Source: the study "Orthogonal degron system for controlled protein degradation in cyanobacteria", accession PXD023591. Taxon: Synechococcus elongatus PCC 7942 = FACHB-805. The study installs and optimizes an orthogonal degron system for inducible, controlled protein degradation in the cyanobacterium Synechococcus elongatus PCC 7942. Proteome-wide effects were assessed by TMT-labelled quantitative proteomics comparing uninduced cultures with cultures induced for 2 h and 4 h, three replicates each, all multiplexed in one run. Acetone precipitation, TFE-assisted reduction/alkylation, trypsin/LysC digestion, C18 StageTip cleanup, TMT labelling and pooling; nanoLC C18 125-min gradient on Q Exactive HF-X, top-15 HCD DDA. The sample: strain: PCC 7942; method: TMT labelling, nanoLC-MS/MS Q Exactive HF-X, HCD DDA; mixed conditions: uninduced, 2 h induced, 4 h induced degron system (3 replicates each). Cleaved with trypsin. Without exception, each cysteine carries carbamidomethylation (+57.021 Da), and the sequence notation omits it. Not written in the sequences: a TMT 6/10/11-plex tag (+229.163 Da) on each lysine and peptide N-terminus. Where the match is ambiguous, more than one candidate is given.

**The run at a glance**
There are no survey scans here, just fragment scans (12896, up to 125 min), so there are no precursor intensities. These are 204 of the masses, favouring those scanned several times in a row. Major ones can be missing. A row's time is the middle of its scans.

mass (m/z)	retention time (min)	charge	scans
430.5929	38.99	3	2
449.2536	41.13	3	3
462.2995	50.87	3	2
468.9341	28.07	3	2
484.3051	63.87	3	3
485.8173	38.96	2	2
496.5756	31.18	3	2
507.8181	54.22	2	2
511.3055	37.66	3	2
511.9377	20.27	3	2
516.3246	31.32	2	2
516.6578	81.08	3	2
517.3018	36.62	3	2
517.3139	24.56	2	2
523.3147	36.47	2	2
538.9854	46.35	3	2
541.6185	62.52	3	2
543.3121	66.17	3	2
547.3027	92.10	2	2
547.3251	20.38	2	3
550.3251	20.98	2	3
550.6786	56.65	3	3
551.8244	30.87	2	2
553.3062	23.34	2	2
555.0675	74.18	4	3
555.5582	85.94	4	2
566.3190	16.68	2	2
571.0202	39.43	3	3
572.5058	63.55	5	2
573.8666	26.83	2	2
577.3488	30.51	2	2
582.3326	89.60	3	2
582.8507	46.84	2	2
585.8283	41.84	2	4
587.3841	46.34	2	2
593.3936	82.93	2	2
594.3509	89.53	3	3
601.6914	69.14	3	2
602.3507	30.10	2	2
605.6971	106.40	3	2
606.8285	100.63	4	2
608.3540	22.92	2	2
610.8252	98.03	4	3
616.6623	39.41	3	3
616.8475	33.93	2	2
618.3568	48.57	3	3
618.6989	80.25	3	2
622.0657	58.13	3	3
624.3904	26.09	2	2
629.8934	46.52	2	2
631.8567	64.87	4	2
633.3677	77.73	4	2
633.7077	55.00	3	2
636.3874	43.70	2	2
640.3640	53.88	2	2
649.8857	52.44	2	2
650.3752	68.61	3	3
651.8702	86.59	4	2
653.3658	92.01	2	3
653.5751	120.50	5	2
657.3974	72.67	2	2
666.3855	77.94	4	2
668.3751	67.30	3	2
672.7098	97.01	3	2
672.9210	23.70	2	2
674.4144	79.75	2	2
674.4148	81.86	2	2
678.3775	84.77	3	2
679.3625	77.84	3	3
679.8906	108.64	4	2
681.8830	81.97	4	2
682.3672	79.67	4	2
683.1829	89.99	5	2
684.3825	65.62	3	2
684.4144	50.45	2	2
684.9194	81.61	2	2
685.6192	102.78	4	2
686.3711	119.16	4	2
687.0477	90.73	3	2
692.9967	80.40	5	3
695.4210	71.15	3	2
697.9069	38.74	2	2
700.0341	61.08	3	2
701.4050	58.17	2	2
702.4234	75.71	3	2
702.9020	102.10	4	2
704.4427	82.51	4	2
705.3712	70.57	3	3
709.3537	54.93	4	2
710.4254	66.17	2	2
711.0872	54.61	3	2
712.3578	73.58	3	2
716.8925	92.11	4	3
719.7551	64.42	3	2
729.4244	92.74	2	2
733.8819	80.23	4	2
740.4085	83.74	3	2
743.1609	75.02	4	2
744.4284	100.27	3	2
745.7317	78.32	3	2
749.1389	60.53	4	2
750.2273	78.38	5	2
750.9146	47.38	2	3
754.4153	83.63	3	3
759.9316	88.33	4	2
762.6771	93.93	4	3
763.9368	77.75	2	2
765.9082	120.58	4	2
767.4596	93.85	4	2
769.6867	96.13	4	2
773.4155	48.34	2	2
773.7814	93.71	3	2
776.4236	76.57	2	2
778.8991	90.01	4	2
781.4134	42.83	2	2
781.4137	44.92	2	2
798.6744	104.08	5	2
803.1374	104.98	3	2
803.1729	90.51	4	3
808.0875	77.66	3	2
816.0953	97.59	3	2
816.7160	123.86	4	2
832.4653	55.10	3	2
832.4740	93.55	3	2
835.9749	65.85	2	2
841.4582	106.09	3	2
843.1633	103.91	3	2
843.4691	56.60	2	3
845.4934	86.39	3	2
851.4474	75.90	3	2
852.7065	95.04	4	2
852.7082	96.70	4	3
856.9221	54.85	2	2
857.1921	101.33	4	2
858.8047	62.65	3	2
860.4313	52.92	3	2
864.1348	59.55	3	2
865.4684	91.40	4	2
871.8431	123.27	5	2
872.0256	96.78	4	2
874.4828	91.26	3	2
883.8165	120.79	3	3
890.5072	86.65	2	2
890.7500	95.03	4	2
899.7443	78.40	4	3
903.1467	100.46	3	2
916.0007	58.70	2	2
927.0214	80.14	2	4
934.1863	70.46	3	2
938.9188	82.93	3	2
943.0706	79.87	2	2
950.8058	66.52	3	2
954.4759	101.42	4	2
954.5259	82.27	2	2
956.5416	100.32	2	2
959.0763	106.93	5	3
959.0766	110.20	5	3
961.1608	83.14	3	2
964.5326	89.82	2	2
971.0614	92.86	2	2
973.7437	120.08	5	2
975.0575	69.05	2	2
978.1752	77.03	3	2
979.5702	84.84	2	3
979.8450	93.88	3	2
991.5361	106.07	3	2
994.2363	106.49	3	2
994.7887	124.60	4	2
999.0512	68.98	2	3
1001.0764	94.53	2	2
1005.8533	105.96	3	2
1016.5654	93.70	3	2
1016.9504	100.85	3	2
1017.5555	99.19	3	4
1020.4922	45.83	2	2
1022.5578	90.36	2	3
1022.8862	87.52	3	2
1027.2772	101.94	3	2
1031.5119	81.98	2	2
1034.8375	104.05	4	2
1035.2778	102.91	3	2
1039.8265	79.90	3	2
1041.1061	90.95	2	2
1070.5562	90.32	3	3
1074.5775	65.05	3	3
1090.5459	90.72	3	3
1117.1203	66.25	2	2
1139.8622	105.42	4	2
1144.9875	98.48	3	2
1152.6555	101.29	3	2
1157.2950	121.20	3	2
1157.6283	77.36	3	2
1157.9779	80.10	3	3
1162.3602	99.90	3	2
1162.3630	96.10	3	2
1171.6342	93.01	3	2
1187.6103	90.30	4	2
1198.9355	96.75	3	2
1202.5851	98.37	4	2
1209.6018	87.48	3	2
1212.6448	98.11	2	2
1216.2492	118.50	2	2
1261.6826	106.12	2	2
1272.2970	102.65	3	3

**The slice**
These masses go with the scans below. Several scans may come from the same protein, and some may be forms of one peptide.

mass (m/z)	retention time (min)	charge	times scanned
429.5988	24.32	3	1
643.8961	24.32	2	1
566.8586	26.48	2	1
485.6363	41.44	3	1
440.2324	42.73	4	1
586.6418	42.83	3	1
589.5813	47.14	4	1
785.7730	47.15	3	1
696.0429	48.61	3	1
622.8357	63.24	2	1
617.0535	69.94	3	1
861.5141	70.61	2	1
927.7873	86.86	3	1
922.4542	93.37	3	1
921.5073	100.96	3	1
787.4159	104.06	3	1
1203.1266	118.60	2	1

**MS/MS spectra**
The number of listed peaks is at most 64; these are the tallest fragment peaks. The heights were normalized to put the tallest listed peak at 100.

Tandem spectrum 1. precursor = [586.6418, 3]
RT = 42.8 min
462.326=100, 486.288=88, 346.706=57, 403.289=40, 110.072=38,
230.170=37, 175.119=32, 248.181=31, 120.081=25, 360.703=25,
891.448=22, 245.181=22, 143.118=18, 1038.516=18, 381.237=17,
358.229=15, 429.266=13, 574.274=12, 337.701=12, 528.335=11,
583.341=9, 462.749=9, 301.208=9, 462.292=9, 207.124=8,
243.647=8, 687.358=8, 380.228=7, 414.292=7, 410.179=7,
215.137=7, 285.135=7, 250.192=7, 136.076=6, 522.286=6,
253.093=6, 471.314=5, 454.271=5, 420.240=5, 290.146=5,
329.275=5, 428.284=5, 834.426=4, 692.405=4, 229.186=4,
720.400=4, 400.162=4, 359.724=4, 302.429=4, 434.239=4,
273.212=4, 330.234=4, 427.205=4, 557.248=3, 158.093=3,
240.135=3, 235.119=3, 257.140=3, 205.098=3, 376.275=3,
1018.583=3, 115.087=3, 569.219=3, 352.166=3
Best candidate: QAGPHFGFIFHDR (confidence 0.99)
Labelled peaks:
175.119 y1
290.146 y2
427.205 y3
574.274 y4
687.358 y5
834.426 y6
891.448 y7
1038.516 y8
358.229 b1
429.266 b2
486.288 b3
583.341 b4
720.400 b5
360.703 b5^2
434.239 b6^2
462.749 b7^2
158.093 y1-17
410.179 y3-17
557.248 y4-17
330.234 a1
692.405 a5
205.098 int(FG)
207.124 int(PH-28)
235.119 int(PH)
253.093 int(HD)
257.140 int(HF-28)
285.135 int(HF)
352.166 int(FGF)
400.162 int(FHD)
110.072 Imm-H
120.081 Imm-F
230.170 cleaved tag

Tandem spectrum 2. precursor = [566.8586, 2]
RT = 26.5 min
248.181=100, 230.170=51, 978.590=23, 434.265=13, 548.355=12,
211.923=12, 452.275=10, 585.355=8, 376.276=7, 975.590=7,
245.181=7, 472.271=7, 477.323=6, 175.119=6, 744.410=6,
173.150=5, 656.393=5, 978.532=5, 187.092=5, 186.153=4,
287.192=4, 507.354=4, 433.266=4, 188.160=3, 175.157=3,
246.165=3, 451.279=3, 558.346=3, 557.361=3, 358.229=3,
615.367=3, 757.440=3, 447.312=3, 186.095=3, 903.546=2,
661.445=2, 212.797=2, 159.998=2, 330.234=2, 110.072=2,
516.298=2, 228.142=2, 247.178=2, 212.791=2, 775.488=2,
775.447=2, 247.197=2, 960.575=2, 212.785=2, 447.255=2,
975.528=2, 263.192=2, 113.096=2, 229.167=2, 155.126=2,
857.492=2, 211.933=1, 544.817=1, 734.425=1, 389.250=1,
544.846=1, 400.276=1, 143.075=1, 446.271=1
Best candidate: GANLATK (confidence 0.99)
Labelled peaks:
376.276 y1
477.323 y2
548.355 y3
661.445 y4
775.488 y5
287.192 b1
358.229 b2
472.271 b3
585.355 b4
656.393 b5
757.440 b6
330.234 a2
557.361 a4
558.346 precursor-17^2
230.170 cleaved tag

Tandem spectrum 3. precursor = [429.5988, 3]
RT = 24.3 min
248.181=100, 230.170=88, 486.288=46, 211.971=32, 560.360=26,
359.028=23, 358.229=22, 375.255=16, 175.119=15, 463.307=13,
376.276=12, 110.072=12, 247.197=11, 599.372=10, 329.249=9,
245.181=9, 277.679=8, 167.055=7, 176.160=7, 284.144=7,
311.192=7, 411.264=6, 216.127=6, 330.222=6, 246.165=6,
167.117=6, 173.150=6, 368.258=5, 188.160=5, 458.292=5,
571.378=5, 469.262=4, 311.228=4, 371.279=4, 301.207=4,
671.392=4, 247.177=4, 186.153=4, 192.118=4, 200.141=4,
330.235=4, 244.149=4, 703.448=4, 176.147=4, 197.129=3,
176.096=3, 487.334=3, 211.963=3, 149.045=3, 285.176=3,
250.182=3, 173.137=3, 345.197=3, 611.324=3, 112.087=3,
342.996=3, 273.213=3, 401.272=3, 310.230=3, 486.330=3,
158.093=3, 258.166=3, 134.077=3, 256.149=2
Best candidate: QQIQPSK (confidence 0.99)
Labelled peaks:
376.276 y1
463.307 y2
560.360 y3
358.229 b1
486.288 b2
599.372 b3
671.392 y4-17
469.262 b2-17
330.235 a1
458.292 a2
571.378 a3
230.170 cleaved tag

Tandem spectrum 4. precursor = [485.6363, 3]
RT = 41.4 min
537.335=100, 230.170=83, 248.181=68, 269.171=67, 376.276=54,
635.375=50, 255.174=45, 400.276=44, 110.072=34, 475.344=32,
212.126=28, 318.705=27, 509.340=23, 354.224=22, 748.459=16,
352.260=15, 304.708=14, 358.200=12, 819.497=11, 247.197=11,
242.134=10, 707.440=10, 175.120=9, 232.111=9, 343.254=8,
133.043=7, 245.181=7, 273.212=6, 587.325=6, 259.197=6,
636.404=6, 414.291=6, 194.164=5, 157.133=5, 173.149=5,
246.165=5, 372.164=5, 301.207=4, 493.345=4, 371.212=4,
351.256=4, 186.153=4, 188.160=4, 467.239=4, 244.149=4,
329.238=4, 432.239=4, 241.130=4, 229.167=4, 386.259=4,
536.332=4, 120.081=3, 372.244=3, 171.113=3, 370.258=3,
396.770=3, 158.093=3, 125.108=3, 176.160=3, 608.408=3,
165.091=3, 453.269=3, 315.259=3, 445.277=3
Best candidate: LGHVAICVK (confidence 0.99)
Labelled peaks:
376.276 y1
475.344 y2
635.375 y3
748.459 y4
819.497 y5
343.254 b1
400.276 b2
537.335 b3
269.171 b3^2
636.404 b4
318.705 b4^2
707.440 b5
354.224 b5^2
315.259 a1
509.340 a3
608.408 a4
171.113 int(VA)
110.072 Imm-H
133.043 Imm-C(cam)
230.170 cleaved tag

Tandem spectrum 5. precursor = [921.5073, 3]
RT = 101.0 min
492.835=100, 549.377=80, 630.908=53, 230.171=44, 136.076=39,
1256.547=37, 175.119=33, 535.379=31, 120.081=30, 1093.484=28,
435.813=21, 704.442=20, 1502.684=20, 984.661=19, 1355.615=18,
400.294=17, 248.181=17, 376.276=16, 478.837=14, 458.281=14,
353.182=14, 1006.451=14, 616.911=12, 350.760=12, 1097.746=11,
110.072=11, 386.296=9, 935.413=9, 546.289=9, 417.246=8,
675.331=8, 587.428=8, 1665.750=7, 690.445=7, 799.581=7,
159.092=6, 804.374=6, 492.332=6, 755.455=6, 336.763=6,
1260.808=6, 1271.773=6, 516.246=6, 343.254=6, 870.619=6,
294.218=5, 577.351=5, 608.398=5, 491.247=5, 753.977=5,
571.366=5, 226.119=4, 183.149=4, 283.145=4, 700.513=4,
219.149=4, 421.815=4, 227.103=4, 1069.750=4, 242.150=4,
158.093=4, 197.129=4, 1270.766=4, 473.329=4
Best candidate: KLVANLYFVYSAMEEELER (confidence 0.90)
Labelled peaks:
175.119 y1
417.246 y3
546.289 y4
675.331 y5
804.374 y6
935.413 y7
1006.451 y8
1093.484 y9
1256.547 y10
1355.615 y11
1502.684 y12
1665.750 y13
587.428 b1
294.218 b1^2
700.513 b2
350.760 b2^2
799.581 b3
400.294 b3^2
870.619 b4
435.813 b4^2
984.661 b5
492.835 b5^2
1097.746 b6
549.377 b6^2
1260.808 b7
630.908 b7^2
704.442 b8^2
753.977 b9^2
158.093 y1-17
1069.750 a6
120.081 Imm-F
136.076 Imm-Y
230.171 cleaved tag

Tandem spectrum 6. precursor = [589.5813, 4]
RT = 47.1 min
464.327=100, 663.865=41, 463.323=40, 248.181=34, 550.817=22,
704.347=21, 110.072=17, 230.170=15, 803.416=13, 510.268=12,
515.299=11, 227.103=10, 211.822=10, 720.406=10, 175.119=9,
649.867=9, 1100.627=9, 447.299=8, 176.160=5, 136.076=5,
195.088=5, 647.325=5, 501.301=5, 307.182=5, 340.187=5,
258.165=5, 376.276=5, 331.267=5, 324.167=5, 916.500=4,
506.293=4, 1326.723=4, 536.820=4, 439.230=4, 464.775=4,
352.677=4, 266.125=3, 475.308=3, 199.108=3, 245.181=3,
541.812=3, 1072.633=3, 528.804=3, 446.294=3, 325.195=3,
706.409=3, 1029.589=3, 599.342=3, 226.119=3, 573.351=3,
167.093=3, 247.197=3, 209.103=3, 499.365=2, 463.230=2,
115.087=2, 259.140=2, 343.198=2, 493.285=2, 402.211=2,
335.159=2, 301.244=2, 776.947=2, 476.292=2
Best candidate: IREVSNTAPELLVGHAYTR (confidence 0.99)
Labelled peaks:
175.119 y1
439.230 y3
510.268 y4
647.325 y5
324.167 y5^2
704.347 y6
352.677 y6^2
803.416 y7
402.211 y7^2
916.500 y8
464.775 b6^2
1029.589 b7
515.299 b7^2
1100.627 b8
550.817 b8^2
599.342 b9^2
1326.723 b10
663.865 b10^2
720.406 b11^2
776.947 b12^2
259.140 y2-17
506.293 b7-18^2
541.812 b8-18^2
1072.633 a8
266.125 int(GHA)
340.187 int(PEL)
110.072 Imm-H
136.076 Imm-Y
230.170 cleaved tag

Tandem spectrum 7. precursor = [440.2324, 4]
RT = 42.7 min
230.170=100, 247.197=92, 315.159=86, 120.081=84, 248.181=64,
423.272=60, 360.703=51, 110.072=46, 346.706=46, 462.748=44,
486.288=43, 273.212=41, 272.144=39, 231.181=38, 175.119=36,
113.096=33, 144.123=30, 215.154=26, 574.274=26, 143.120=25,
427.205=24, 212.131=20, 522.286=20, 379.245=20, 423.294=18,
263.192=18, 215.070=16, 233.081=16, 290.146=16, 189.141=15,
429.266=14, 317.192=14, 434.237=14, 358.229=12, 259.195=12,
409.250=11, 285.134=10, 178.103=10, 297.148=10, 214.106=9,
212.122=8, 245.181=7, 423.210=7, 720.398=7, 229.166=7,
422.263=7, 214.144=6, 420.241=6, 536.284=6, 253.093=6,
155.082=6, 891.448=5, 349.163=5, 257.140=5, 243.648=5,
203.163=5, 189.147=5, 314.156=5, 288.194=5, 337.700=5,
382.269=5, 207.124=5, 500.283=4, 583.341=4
The same neutral mass as scan 1, in a different charge state and at about the same time. Recurring here: that scan's b5^2, b6^2, b7^2, y1, y2, y3, y4 and y7.
Best candidate: QAGPHFGFIFHDR (confidence 0.99)
Labelled peaks:
175.119 y1
290.146 y2
427.205 y3
214.106 y3^2
574.274 y4
891.448 y7
358.229 b1
429.266 b2
486.288 b3
583.341 b4
720.398 b5
360.703 b5^2
434.237 b6^2
462.748 b7^2
536.284 b8^2
110.072 Imm-H
120.081 Imm-F
230.170 cleaved tag

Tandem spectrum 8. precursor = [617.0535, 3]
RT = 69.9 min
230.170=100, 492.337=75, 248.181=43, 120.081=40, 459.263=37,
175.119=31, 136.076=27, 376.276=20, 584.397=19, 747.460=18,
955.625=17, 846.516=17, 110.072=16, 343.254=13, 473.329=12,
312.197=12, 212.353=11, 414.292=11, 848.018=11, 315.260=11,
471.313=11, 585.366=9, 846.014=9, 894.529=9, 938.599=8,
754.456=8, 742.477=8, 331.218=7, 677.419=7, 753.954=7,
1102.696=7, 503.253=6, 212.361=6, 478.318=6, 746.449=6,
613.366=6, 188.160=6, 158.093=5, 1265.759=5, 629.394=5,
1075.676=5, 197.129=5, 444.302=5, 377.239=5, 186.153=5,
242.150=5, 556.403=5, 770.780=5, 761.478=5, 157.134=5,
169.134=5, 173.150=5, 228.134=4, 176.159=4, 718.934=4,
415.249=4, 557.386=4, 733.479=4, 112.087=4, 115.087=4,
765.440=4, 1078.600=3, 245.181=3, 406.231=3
Best candidate: IAGIYFPVLNRK (confidence 0.99)
Labelled peaks:
376.276 y1
955.625 y6
478.318 y6^2
1102.696 y7
1265.759 y8
753.954 y11^2
343.254 b1
414.292 b2
471.313 b3
584.397 b4
747.460 b5
894.529 b6
629.394 y3-17
742.477 y4-17
938.599 y6-17
315.260 a1
556.403 a4
242.150 int(AGI)
112.087 Imm-R-17
120.081 Imm-F
136.076 Imm-Y
230.170 cleaved tag
754.456 y11^2 M+1

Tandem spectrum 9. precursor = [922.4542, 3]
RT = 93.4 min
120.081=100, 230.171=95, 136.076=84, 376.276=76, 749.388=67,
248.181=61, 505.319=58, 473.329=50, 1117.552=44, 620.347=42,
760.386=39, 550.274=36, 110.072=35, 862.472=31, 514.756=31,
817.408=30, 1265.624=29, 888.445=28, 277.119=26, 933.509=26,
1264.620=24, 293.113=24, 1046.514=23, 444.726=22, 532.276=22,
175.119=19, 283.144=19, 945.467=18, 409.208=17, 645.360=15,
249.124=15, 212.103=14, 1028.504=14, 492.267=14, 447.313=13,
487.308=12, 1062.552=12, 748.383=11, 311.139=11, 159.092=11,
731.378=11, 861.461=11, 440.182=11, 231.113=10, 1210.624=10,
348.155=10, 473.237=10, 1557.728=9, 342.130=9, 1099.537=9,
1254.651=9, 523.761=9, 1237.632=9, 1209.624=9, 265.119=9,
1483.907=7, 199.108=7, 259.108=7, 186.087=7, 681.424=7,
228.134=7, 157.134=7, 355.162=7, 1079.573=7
Best candidate: GMNLDGAGTAFYEFEAIEDEK (confidence 0.99)
Labelled peaks:
376.276 y1
505.319 y2
620.347 y3
749.388 y4
862.472 y5
933.509 y6
1062.552 y7
1209.624 y8
532.276 b3
645.360 b4
760.386 b5
817.408 b6
888.445 b7
945.467 b8
1046.514 b9
1117.552 b10
1264.620 b11
487.308 y2-18
731.378 y4-18
1028.504 b9-18
1099.537 b10-18
186.087 int(GAG)
228.134 int(NL)
249.124 int(EF-28)
259.108 int(EF-18)
265.119 int(YE-28)
277.119 int(EF)
283.144 int(FY-28)
293.113 int(YE)
311.139 int(FY)
348.155 int(FEA)
440.182 int(FYE)
120.081 Imm-F
136.076 Imm-Y
230.171 cleaved tag
1210.624 y8 M+1
1265.624 b11 M+1

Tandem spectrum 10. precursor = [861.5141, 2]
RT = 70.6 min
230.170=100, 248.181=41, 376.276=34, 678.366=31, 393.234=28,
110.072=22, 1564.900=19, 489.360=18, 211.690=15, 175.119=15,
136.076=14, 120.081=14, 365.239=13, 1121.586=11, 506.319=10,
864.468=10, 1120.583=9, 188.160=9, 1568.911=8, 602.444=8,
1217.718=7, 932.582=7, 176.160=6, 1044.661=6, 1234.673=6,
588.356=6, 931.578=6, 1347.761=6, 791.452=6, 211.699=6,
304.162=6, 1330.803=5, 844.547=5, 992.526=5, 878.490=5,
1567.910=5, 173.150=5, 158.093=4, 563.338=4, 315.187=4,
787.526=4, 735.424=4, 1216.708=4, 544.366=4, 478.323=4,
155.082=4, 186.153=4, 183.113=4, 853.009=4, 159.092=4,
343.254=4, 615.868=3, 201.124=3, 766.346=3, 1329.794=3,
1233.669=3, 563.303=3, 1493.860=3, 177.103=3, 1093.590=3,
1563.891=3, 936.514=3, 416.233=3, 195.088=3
Best candidate: YLGDLSGGQILK (confidence 0.99)
Labelled peaks:
376.276 y1
489.360 y2
602.444 y3
787.526 y5
844.547 y6
931.578 y7
1044.661 y8
1216.708 y10
1329.794 y11
393.234 b1
506.319 b2
563.338 b3
678.366 b4
791.452 b5
878.490 b6
992.526 b8
1120.583 b9
1233.669 b10
365.239 a1
478.323 a2
853.009 precursor-17^2
136.076 Imm-Y
230.170 cleaved tag
932.582 y7 M+1
1121.586 b9 M+1
1330.803 y11 M+1

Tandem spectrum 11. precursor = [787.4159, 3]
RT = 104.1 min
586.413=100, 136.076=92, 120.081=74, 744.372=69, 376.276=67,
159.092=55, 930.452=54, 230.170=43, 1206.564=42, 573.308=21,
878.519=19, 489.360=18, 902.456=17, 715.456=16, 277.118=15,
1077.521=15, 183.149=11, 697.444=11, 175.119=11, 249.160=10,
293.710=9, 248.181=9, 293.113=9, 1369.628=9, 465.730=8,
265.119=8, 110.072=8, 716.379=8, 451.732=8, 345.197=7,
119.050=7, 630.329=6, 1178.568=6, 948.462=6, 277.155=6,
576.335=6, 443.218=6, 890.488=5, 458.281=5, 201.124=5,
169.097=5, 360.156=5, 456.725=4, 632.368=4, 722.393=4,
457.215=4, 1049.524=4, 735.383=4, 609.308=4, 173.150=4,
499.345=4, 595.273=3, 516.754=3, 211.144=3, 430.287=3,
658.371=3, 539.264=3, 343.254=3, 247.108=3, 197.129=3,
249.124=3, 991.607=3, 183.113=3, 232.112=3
Best candidate: DLDGNWFEYLYEPIK (confidence 0.99)
Labelled peaks:
376.276 y1
489.360 y2
586.413 y3
293.710 y3^2
715.456 y4
878.519 y5
991.607 y6
345.197 b1
458.281 b2
573.308 b3
630.329 b4
744.372 b5
930.452 b6
1077.521 b7
1206.564 b8
1369.628 b9
697.444 y4-18
430.287 a2
716.379 a5
902.456 a6
1049.524 a7
1178.568 a8
183.149 int(PI-28)
211.144 int(PI)
249.124 int(FE-28)
249.160 int(YL-28)
265.119 int(EY-28)
277.118 int(FE)
277.155 int(YL)
293.113 int(EY)
120.081 Imm-F
136.076 Imm-Y
159.092 Imm-W
230.170 cleaved tag

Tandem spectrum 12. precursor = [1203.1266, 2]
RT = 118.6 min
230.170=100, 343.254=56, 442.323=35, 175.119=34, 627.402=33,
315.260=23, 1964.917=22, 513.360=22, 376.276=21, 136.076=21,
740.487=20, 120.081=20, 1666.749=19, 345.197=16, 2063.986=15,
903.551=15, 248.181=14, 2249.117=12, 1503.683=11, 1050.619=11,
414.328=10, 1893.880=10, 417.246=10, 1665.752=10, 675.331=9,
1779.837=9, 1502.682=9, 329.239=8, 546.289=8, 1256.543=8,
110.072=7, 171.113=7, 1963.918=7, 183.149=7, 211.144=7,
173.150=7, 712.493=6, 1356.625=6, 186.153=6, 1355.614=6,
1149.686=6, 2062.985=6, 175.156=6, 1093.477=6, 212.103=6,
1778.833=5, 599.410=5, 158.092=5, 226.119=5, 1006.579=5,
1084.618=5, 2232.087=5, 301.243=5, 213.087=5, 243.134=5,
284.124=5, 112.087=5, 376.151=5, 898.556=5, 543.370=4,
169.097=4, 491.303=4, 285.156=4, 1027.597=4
Against scan 5, this peptide measures about 357.26 Da lighter. Recurring here: that scan's y3, y4, y5, y9, y10, y11, y12 and y13. Shifted by that mass: that scan's b2 to 343.254 (b1 here), b3 to 442.323 (b2 here), b4 to 513.360 (b3 here), b5 to 627.402 (b4 here), b6 to 740.487 (b5 here).
Best candidate: LVANLYFVYSAMEEELER (confidence 0.99)
Labelled peaks:
175.119 y1
417.246 y3
546.289 y4
675.331 y5
1093.477 y9
1256.543 y10
1355.614 y11
1502.682 y12
1665.752 y13
1778.833 y14
1963.918 y16
2062.985 y17
343.254 b1
442.323 b2
513.360 b3
627.402 b4
740.487 b5
903.551 b6
1050.619 b7
1149.686 b8
158.092 y1-17
315.260 a1
414.328 a2
599.410 a4
712.493 a5
171.113 int(VA)
243.134 int(EL)
285.156 int(VAN)
112.087 Imm-R-17
120.081 Imm-F
136.076 Imm-Y
230.170 cleaved tag
1356.625 y11 M+1
1503.683 y12 M+1
1666.749 y13 M+1
1779.837 y14 M+1

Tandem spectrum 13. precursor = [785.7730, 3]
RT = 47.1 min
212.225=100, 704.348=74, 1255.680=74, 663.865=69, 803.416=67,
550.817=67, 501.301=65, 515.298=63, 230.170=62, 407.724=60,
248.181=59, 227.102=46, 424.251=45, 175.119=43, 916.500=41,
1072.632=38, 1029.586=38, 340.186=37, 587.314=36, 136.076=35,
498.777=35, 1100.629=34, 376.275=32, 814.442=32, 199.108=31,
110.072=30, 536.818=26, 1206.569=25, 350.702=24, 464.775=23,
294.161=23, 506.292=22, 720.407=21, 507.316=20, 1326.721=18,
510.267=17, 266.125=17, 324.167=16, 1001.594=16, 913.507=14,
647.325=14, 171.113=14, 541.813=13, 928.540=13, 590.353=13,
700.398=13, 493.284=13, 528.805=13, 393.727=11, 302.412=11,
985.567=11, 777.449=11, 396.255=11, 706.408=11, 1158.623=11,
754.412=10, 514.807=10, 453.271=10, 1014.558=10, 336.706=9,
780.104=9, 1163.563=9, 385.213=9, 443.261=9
The same neutral mass as scan 6, in a different charge state and at about the same time. Recurring here: that scan's b11^2, y1, y4, y5, y5^2, y6, y7 and y8.
Best candidate: IREVSNTAPELLVGHAYTR (confidence 0.99)
Labelled peaks:
175.119 y1
510.267 y4
647.325 y5
324.167 y5^2
704.348 y6
803.416 y7
916.500 y8
1158.623 y10
1255.680 y11
928.540 b6
464.775 b6^2
1029.586 b7
515.298 b7^2
1100.629 b8
550.817 b8^2
1326.721 b10
663.865 b10^2
720.407 b11^2
506.292 b7-18^2
541.813 b8-18^2
1001.594 a7
1072.632 a8
199.108 int(PE-28)
227.102 int(PE)
266.125 int(GHA)
340.186 int(PEL)
453.271 int(PELL)
110.072 Imm-H
136.076 Imm-Y
230.170 cleaved tag

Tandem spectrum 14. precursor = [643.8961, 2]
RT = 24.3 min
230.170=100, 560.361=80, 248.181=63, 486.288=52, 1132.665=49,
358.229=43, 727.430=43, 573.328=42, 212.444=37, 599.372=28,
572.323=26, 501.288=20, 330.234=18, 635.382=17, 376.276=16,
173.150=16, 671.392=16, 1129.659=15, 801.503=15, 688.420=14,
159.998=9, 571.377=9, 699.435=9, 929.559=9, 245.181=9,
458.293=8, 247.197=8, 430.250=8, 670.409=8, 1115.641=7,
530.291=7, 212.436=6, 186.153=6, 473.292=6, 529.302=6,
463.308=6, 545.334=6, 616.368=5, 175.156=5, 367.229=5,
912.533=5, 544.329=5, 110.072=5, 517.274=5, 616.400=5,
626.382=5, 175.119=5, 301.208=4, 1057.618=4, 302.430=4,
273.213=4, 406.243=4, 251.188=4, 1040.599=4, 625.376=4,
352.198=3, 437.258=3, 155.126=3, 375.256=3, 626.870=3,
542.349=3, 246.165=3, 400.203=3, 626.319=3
The same neutral mass as scan 3, in a different charge state and at about the same time. Recurring here: that scan's b1, b2, b3, y1, y2 and y3.
Best candidate: QQIQPSK (confidence 0.99)
Labelled peaks:
376.276 y1
463.308 y2
560.361 y3
688.420 y4
801.503 y5
929.559 y6
358.229 b1
486.288 b2
599.372 b3
727.430 b4
542.349 y3-18
670.409 y4-18
671.392 y4-17
912.533 y6-17
330.234 a1
458.293 a2
571.377 a3
699.435 a4
635.382 precursor-17^2
230.170 cleaved tag

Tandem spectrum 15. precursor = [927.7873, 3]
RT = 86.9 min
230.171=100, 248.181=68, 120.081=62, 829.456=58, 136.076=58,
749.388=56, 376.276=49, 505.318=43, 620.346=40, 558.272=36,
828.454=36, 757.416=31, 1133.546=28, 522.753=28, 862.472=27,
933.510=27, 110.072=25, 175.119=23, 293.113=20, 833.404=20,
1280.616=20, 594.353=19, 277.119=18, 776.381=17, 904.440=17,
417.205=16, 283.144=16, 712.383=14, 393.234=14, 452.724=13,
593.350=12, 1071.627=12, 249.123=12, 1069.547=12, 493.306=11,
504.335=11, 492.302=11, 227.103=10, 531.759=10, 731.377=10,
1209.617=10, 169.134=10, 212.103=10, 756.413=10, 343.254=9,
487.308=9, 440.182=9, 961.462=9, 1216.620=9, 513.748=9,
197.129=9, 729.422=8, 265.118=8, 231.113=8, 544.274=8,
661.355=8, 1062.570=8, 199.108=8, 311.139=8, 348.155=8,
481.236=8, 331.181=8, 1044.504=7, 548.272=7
Against scan 9, the neutral mass is about 16.00 Da heavier. The peaks in common include that scan's y1, y2, y3, y4, y5, y6 and y8. Shifted by that mass: scan 9's b3 to 548.272, b4 to 661.355, b5 to 776.381, b6 to 833.404, b7 to 904.440.
Best candidate: GM[Oxidation]NLDGAGTAFYEFEAIEDEK (confidence 0.99)
Labelled peaks:
376.276 y1
505.318 y2
620.346 y3
749.388 y4
862.472 y5
933.510 y6
1209.617 y8
548.272 b3
661.355 b4
776.381 b5
833.404 b6
904.440 b7
961.462 b8
1133.546 b10
1280.616 b11
487.308 y2-18
731.377 y4-18
712.383 b5-64
1044.504 b9-18
1069.547 b10-64
1216.620 b11-64
249.123 int(EF-28)
265.118 int(YE-28)
277.119 int(EF)
283.144 int(FY-28)
293.113 int(YE)
311.139 int(FY)
348.155 int(FEA)
440.182 int(FYE)
120.081 Imm-F
136.076 Imm-Y
230.171 cleaved tag

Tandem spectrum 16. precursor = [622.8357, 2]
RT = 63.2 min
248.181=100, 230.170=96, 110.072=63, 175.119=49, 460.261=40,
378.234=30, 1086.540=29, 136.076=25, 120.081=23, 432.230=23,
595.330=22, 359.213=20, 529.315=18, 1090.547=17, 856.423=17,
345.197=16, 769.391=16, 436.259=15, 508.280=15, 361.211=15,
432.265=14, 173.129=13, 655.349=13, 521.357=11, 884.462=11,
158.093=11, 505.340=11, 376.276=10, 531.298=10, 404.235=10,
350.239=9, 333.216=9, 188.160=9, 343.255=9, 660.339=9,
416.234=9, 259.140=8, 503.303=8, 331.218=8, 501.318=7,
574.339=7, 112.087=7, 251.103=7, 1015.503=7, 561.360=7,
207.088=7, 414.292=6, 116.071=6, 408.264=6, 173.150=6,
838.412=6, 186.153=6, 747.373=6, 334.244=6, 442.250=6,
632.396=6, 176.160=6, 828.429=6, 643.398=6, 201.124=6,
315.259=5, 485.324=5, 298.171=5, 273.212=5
Best candidate: MFFNSLTR (confidence 0.99)
Labelled peaks:
175.119 y1
884.462 y7
361.211 b1
508.280 b2
655.349 b3
769.391 b4
856.423 b5
158.093 y1-17
259.140 y2-17
838.412 b5-18
333.216 a1
828.429 a5
112.087 Imm-R-17
120.081 Imm-F
230.170 cleaved tag

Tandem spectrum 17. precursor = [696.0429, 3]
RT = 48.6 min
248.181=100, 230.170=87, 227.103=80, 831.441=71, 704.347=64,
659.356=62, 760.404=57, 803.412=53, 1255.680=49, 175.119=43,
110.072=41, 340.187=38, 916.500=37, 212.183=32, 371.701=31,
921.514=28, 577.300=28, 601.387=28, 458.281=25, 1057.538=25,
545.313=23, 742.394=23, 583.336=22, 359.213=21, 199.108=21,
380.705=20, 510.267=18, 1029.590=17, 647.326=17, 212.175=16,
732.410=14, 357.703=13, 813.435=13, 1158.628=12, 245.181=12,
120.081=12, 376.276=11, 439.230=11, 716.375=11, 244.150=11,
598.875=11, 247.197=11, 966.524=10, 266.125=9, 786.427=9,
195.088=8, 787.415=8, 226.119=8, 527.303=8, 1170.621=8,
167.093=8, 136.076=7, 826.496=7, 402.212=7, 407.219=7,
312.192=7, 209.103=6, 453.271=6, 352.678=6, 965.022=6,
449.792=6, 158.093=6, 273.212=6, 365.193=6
Relative to scan 6, this peptide measures about 269.19 Da lighter. Shared peaks include that scan's y3, y4, y5, y6, y6^2, y7, y7^2 and y8. Moved by the same mass: scan 6's b7 to 760.404 (b5 here), b8 to 831.441 (b6 here), b10 to 1057.538 (b8 here).
Best candidate: EVSNTAPELLVGHAYTR (confidence 0.99)
Labelled peaks:
175.119 y1
439.230 y3
510.267 y4
647.326 y5
704.347 y6
352.678 y6^2
803.412 y7
402.212 y7^2
916.500 y8
1029.590 y9
1158.628 y10
1255.680 y11
359.213 b1
458.281 b2
545.313 b3
659.356 b4
760.404 b5
831.441 b6
1057.538 b8
1170.621 b9
158.093 y1-17
527.303 b3-18
742.394 b5-18
813.435 b6-18
732.410 a5
167.093 int(GH-28)
195.088 int(GH)
199.108 int(PE-28)
209.103 int(HA)
227.103 int(PE)
266.125 int(GHA)
340.187 int(PEL)
365.193 int(VGHA)
453.271 int(PELL)
110.072 Imm-H
136.076 Imm-Y
230.170 cleaved tag

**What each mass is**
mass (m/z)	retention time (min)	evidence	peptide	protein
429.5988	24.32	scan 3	QQIQPSK	heme oxygenase (biliverdin-producing) (Q9Z3G6)
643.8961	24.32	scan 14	QQIQPSK	heme oxygenase (biliverdin-producing) (Q9Z3G6)
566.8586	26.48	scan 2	GANLATK	heme oxygenase (biliverdin-producing) (Q9Z3G6)
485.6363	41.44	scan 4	LGHVAICVK	VOC domain-containing protein (Q31ND8)
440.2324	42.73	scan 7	QAGPHFGFIFHDR	VOC domain-containing protein (Q31ND8)
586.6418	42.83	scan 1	QAGPHFGFIFHDR	VOC domain-containing protein (Q31ND8)
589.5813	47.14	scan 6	IREVSNTAPELLVGHAYTR	heme oxygenase (biliverdin-producing) (Q9Z3G6)
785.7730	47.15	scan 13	IREVSNTAPELLVGHAYTR	heme oxygenase (biliverdin-producing) (Q9Z3G6)
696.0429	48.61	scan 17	EVSNTAPELLVGHAYTR	heme oxygenase (biliverdin-producing) (Q9Z3G6)
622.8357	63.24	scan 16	MFFNSLTR	heme oxygenase (biliverdin-producing) (Q9Z3G6)
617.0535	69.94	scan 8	IAGIYFPVLNRK	heme oxygenase (biliverdin-producing) (Q9Z3G6)
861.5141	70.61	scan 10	YLGDLSGGQILK	heme oxygenase (biliverdin-producing) (Q9Z3G6)
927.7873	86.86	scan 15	GM[Oxidation]NLDGAGTAFYEFEAIEDEK	heme oxygenase (biliverdin-producing) (Q9Z3G6)
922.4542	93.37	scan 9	GMNLDGAGTAFYEFEAIEDEK	heme oxygenase (biliverdin-producing) (Q9Z3G6)
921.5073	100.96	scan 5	KLVANLYFVYSAMEEELER	heme oxygenase (biliverdin-producing) (Q9Z3G6)
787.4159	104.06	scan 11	DLDGNWFEYLYEPIK	VOC domain-containing protein (Q31ND8)
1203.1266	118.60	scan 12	LVANLYFVYSAMEEELER	heme oxygenase (biliverdin-producing) (Q9Z3G6)

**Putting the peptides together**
- Scans 1, 4, 7 and 11: 3 peptides of VOC domain-containing protein (Synpcc7942_1401, Q31ND8). These scans cover residues 6-14, 56-68 and 102-116 of its 125 residues.
- Scans 2, 3, 5, 6, 8, 9, 10, 12, 13, 14, 15, 16 and 17: 10 peptides of heme oxygenase (biliverdin-producing) (Synpcc7942_1858, Q9Z3G6). These scans cover residues 2-8, 41-59, 66-77, 94-100, 109-139, 145-165 and 217-224 of its 238 residues.